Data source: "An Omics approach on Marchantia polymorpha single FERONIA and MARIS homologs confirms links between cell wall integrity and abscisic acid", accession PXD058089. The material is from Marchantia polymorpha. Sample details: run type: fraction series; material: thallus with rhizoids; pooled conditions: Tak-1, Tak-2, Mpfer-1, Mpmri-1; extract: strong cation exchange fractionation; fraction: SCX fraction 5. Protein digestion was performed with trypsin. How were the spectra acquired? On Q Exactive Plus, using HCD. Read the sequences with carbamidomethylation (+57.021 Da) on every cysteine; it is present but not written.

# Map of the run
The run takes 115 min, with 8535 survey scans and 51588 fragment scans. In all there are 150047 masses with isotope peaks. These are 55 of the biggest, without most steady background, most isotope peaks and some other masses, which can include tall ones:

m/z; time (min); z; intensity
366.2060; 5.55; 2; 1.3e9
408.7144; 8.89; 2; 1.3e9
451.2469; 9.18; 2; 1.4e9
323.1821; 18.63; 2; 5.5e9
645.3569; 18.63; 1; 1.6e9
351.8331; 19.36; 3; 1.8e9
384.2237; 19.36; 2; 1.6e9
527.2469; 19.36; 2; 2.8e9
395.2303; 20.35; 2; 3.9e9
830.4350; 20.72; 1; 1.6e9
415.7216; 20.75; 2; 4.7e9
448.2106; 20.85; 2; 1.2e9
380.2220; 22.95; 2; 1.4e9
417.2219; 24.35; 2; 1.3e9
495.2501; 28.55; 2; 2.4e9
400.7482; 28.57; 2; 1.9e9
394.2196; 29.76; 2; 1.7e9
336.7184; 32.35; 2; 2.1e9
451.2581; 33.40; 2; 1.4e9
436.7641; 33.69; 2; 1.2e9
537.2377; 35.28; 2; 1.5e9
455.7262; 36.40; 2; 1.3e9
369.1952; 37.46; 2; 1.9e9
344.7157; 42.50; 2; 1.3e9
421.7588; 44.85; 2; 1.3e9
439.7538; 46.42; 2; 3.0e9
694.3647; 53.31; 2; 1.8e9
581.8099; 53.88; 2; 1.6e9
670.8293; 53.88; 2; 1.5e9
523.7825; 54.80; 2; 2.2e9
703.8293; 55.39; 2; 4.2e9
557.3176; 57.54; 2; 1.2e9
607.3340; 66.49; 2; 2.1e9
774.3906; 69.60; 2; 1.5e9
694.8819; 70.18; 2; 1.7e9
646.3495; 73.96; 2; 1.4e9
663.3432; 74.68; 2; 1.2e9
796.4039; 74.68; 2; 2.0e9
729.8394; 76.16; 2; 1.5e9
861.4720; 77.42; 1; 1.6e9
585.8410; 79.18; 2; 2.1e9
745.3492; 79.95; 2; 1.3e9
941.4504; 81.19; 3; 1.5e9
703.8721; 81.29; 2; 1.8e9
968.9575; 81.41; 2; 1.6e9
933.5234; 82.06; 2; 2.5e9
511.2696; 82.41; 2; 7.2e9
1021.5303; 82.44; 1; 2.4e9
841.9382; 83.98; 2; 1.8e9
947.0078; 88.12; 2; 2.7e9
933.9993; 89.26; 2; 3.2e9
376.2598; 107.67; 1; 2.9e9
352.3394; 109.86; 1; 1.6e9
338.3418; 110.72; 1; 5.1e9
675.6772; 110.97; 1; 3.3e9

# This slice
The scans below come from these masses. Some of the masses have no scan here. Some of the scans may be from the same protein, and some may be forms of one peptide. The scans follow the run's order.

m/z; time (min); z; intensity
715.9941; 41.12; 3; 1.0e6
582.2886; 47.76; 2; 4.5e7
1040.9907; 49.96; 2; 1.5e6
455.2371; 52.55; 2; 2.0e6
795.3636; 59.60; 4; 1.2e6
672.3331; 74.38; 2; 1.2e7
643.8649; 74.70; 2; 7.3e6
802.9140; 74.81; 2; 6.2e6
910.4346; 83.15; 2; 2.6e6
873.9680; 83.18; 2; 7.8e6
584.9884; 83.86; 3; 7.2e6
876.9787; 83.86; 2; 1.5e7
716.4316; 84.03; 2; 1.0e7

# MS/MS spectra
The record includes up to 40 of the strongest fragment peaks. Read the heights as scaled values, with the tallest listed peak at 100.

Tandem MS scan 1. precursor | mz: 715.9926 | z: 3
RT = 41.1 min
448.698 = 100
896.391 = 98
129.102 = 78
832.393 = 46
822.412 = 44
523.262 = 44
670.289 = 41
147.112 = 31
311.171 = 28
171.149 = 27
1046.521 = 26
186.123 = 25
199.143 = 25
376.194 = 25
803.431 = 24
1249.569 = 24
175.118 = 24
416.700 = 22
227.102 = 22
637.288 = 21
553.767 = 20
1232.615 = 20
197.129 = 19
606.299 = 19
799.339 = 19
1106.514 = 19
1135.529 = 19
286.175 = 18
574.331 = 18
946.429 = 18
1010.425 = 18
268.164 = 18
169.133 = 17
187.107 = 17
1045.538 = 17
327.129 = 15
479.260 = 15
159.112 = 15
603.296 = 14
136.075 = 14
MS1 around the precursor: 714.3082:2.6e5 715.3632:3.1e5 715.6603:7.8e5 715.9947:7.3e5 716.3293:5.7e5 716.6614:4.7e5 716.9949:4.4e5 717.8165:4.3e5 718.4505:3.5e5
Proposed sequence: no peptide assigned

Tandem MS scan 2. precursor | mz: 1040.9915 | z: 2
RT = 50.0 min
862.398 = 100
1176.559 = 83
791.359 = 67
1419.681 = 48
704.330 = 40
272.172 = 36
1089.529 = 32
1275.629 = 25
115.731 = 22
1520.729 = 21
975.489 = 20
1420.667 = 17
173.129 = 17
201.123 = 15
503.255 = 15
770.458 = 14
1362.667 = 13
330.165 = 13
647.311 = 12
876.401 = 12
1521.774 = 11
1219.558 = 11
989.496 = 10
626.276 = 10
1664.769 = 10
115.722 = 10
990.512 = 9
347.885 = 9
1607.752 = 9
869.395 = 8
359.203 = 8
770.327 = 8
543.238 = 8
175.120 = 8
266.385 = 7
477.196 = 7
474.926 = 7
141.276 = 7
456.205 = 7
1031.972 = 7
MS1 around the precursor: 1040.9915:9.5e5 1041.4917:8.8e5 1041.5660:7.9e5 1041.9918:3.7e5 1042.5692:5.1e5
Proposed sequence: SLESGSTGSVSNIASGGSSGSPR
Confidence: 99%
Protein: Methyltransferase (AXG93_3756s1280, A0A176VGX0)
Fragment assignments:
862.398: y10
1176.559: y13
791.359: y9
1419.681: y16
704.330: y8
272.172: y2
1089.529: y12
1275.629: y14
1520.729: y17
975.489: y11
173.129: a2
201.123: b2
503.255: y5
1362.667: y15
330.165: b3
647.311: y7
876.401: y20++
1664.769: y19
1607.752: y18
359.203: y3
543.238: b6-H2O
175.120: y1
456.205: b5-H2O
1031.972: parent-H2O++

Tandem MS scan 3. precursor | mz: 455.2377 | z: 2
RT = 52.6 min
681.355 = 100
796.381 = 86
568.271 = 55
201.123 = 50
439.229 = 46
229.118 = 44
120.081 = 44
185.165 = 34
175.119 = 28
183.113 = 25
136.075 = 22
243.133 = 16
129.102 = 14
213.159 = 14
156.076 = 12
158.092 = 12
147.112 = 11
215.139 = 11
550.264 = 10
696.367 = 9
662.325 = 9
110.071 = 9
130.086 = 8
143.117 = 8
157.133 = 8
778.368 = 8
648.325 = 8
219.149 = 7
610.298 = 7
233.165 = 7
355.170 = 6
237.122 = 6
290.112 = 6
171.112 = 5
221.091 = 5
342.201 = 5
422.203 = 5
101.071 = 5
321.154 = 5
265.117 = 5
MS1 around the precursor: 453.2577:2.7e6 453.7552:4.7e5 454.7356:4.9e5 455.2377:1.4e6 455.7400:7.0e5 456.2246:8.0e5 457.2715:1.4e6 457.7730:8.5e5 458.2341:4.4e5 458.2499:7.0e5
Proposed sequence: LDLETYR
Confidence: 99%
Protein: Methyltransferase (AXG93_3756s1280, A0A176VGX0)
Fragment assignments:
681.355: y5
796.381: y6
568.271: y4
201.123: a2
439.229: y3
229.118: b2
175.119: y1
136.075: imm Y
243.133: LE internal
158.092: y1-NH3
215.139: LE-CO internal
550.264: y4-H2O
778.368: y6-H2O
237.122: TY-CO internal
342.201: b3
422.203: y3-NH3
321.154: y2-NH3
265.117: TY internal

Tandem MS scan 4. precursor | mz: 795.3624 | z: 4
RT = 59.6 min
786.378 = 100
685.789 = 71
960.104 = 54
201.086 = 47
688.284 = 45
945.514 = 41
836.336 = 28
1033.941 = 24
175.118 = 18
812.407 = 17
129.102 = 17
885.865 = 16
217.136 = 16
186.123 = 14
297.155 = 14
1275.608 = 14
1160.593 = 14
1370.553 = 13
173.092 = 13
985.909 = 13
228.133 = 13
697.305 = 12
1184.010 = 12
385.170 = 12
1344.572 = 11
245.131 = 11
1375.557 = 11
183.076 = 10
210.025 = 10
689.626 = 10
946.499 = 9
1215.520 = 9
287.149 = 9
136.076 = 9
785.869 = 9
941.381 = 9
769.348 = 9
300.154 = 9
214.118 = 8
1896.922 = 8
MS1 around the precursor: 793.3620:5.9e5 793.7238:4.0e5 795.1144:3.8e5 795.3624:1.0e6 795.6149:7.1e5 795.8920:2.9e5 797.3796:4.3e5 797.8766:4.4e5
Proposed sequence: not identified

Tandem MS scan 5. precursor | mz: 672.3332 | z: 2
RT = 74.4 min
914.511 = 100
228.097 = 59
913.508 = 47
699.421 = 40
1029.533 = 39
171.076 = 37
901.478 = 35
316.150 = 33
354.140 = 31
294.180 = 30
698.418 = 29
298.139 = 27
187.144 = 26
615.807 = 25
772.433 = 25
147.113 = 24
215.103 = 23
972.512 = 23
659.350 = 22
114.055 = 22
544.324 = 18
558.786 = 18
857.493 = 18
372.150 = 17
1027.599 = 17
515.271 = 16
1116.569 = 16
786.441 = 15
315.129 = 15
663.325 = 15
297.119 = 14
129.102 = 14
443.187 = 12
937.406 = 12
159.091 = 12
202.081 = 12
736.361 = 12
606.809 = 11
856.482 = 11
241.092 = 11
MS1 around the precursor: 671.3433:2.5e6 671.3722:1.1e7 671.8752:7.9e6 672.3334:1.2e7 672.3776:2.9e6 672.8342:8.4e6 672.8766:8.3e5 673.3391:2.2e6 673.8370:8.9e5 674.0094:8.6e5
Proposed sequence: [Acetyl]-AGGSGAEIDHIFK
Confidence: 99%
Protein: Uncharacterized protein (AXG93_1247s1140, A0A176WQF8)
Fragment assignments:
228.097: b3
1029.533: y9
171.076: b2
901.478: y7
354.140: b5-H2O
294.180: y2
615.807: y12++
772.433: y6
147.113: y1
972.512: y8
659.350: y5
114.055: b1
544.324: y4
558.786: y10++
372.150: b5
515.271: y9++
1116.569: y10
315.129: b4
663.325: parent-H2O++
297.119: b4-H2O
129.102: y1-H2O
443.187: b6
937.406: b10
202.081: GGS internal
606.809: y12-H2O++

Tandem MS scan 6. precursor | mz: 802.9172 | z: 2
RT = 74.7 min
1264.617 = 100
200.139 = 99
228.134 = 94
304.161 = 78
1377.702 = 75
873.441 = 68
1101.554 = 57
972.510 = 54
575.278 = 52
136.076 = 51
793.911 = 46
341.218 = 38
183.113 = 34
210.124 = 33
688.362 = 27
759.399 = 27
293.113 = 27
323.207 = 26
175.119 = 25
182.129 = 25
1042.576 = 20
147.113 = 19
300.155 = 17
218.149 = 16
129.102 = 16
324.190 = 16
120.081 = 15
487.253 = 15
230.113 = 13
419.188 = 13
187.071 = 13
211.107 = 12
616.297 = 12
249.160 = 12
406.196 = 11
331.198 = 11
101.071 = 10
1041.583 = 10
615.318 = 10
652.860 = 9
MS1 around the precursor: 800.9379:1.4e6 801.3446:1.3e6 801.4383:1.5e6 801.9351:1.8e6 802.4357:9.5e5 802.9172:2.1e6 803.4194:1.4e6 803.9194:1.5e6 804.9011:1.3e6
Proposed sequence: QVIYEVNAIGVDER
Confidence: 99%
Protein: Uncharacterized protein (AXG93_4324s1290, A0A176W1P3)
Fragment assignments:
1264.617: y11
200.139: a2
228.134: b2
304.161: y2
1377.702: y12
873.441: y8
1101.554: y10
972.510: y9
575.278: y5
136.076: imm Y
793.911: parent-H2O++
341.218: b3
210.124: b2-H2O
688.362: y6
759.399: y7
293.113: YE internal
323.207: b3-H2O
175.119: y1
324.190: b3-NH3
487.253: b4-NH3
419.188: y3
211.107: b2-NH3
616.297: b5-NH3
406.196: IYE internal
101.071: a1
615.318: b5-H2O

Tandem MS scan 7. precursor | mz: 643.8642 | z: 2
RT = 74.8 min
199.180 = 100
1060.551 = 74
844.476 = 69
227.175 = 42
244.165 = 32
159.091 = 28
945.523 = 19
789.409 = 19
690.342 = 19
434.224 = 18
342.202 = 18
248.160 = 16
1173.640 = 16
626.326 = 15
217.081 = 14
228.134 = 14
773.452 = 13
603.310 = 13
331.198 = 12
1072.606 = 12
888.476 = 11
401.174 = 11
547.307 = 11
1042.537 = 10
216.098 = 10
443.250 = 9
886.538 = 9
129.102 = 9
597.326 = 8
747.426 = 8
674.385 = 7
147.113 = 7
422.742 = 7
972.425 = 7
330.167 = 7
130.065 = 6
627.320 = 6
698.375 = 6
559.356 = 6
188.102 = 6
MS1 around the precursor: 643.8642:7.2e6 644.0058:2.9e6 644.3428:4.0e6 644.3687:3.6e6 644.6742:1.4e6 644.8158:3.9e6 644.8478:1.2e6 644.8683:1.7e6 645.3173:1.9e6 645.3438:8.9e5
Proposed sequence: ILDTPSLIADTK
Confidence: 99%
Protein: Uncharacterized protein (AXG93_1247s1140, A0A176WQF8)
Fragment assignments:
199.180: a2
1060.551: y10
844.476: y8
227.175: b2
945.523: y9
434.224: y4
342.202: b3
248.160: y2
1173.640: y11
217.081: DT internal
547.307: y5
1042.537: y10-H2O
443.250: b4
129.102: y1-H2O
597.326: PSLIAD internal
747.426: y7
147.113: y1
422.742: y8++
330.167: LDT internal
Likely also present: VQASIAANTWVVSGPSQSK/3 at m/z 644.01, with b2 228.134, y6 603.310, y7 690.342, y8 789.409, y9 888.476

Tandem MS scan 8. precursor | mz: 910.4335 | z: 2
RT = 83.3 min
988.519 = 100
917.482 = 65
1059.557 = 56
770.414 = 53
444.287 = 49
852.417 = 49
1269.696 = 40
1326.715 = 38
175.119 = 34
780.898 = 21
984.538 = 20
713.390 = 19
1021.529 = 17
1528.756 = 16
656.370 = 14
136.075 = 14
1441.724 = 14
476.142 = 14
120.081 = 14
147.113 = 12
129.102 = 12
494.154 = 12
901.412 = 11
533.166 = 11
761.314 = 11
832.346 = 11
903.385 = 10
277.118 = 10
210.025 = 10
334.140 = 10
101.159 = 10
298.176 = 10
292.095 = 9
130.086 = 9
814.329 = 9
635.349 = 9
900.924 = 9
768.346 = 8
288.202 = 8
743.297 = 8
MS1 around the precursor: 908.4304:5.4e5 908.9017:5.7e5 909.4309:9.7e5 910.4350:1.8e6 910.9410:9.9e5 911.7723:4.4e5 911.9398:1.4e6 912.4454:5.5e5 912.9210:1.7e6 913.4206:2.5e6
Proposed sequence: SGM[Oxidation]SDGPLAAFGGPDGVIR
Confidence: 99%
Protein: Uncharacterized protein (AXG93_4324s1290, A0A176W1P3)
Fragment assignments:
988.519: y10
917.482: y9
1059.557: y11
770.414: y8
444.287: y4
1269.696: y13
1326.715: y14
175.119: y1
713.390: y7
1528.756: y16
656.370: y6
476.142: b5-H2O
120.081: imm F
494.154: b5
533.166: b6-H2O
761.314: b8
832.346: b9
903.385: b10
292.095: b3
635.349: y13++
768.346: b9-CH4SO
288.202: y2
743.297: b8-H2O

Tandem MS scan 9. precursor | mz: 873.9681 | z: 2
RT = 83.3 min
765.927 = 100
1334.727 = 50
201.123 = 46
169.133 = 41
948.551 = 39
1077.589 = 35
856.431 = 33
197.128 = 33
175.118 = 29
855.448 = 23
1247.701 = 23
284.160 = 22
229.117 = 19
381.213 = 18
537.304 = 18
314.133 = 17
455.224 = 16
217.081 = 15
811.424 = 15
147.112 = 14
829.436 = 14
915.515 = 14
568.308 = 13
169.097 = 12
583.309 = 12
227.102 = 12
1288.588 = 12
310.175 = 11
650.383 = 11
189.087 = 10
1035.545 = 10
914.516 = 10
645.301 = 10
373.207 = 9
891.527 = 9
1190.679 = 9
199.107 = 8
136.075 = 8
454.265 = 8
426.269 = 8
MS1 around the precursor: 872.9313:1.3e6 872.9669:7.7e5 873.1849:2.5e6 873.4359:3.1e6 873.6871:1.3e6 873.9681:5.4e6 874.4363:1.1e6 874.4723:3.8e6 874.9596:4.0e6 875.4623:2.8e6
Proposed sequence: SEPVSGLEGGALLGVAYK
Confidence: 99%
Protein: Uncharacterized protein (AXG93_4324s1290, A0A176W1P3)
Fragment assignments:
765.927: y16++
1334.727: y14
169.133: PV-CO internal
948.551: y10
1077.589: y11
197.128: PV internal
1247.701: y13
284.160: PVS internal
381.213: y3
537.304: y5
314.133: b3
217.081: b2
147.112: y1
583.309: PVSGLE internal
227.102: EP internal
310.175: y2
650.383: y6
189.087: a2
891.527: y9
1190.679: y12
199.107: EP-CO internal
136.075: imm Y
454.265: PVSGL internal

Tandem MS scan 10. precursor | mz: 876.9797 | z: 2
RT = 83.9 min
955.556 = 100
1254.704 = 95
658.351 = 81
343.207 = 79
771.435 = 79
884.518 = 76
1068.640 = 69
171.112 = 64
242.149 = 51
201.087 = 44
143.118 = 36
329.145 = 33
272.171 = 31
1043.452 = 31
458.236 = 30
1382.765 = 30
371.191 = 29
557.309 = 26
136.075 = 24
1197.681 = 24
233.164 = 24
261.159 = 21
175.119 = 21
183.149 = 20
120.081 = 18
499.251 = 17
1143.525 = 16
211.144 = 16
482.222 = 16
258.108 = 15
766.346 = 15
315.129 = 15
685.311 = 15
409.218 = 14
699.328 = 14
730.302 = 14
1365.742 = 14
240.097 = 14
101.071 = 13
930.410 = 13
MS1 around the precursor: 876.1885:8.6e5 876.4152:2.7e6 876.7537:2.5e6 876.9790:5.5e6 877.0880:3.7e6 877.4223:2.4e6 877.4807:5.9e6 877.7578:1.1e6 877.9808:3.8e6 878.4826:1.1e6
Proposed sequence: AVAEQGELALLTVDAPR
Confidence: 99%
Protein: Uncharacterized protein (AXG93_4324s1290, A0A176W1P3)
Fragment assignments:
955.556: y9
1254.704: y12
658.351: y6
343.207: y3
771.435: y7
884.518: y8
1068.640: y10
171.112: b2
242.149: b3
201.087: AE internal
143.118: a2
329.145: AEQ internal
272.171: y2
458.236: y4
1382.765: y13
371.191: b4
557.309: y5
1197.681: y11
175.119: y1
499.251: b5
482.222: b5-NH3
258.108: EQ internal
315.129: EQG internal
685.311: b7
1365.742: y13-NH3
240.097: EQ-H2O internal
101.071: imm Q

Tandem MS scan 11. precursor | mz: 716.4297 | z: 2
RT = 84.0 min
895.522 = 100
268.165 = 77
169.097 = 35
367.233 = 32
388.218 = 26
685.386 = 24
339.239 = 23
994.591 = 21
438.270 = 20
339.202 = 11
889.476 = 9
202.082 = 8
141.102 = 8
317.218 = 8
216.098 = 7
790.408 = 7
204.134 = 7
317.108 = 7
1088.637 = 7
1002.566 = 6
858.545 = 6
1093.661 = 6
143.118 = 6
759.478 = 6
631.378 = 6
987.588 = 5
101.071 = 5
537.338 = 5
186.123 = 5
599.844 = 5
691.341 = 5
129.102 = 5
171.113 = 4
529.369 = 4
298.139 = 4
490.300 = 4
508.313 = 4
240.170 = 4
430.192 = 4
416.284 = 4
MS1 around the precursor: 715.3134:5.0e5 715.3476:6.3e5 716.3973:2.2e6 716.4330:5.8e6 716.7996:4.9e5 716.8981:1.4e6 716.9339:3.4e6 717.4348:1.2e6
Proposed sequence: AVPAVVPLPSLPGSK
Confidence: 98%
Protein: Uncharacterized protein (AXG93_4324s1290, A0A176W1P3)
Fragment assignments:
895.522: y9
268.165: b3
169.097: PA internal
367.233: VPAV internal
388.218: y4
685.386: y7
994.591: y10
438.270: b5
339.202: b4
141.102: PA-CO internal
1093.661: y11
143.118: a2
631.378: y13++
537.338: b6
129.102: y1-H2O
171.113: b2
508.313: PLPSL internal
240.170: a3
Likely also present: NSDILVVACALEK/2 at m/z 716.38, with b2 202.082, b3 317.108, b4 430.192, y6 691.341, y7 790.408, y8 889.476, y9 1002.566

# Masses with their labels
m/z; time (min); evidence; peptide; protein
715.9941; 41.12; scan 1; unlabelled; -
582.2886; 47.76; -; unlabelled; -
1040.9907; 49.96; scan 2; SLESGSTGSVSNIASGGSSGSPR; Methyltransferase (A0A176VGX0)
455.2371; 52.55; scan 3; LDLETYR; Methyltransferase (A0A176VGX0)
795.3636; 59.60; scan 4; unlabelled; -
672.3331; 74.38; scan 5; [Acetyl]-AGGSGAEIDHIFK; Uncharacterized protein (A0A176WQF8)
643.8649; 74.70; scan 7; ILDTPSLIADTK; Uncharacterized protein (A0A176WQF8)
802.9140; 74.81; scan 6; QVIYEVNAIGVDER; Uncharacterized protein (A0A176W1P3)
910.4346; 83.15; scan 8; SGM[Oxidation]SDGPLAAFGGPDGVIR; Uncharacterized protein (A0A176W1P3)
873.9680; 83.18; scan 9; SEPVSGLEGGALLGVAYK; Uncharacterized protein (A0A176W1P3)
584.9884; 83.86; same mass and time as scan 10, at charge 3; AVAEQGELALLTVDAPR; Uncharacterized protein (A0A176W1P3)
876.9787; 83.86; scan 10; AVAEQGELALLTVDAPR; Uncharacterized protein (A0A176W1P3)
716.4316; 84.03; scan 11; AVPAVVPLPSLPGSK; Uncharacterized protein (A0A176W1P3)

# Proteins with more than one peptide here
- Scans 2 and 3: 2 peptides of Methyltransferase (AXG93_3756s1280, A0A176VGX0). These scans cover residues 86-108 and 302-308 of its 725 residues.
- Scans 5 and 7: 2 peptides of Uncharacterized protein (AXG93_1247s1140, A0A176WQF8). These scans cover residues 2-14 and 174-185 of its 283 residues.
- Scans 6, 8, 9, 10 and 11: 5 peptides of Uncharacterized protein (AXG93_4324s1290, A0A176W1P3). These scans cover residues 44-57, 179-197, 401-415, 599-616 and 768-784 of its 1478 residues.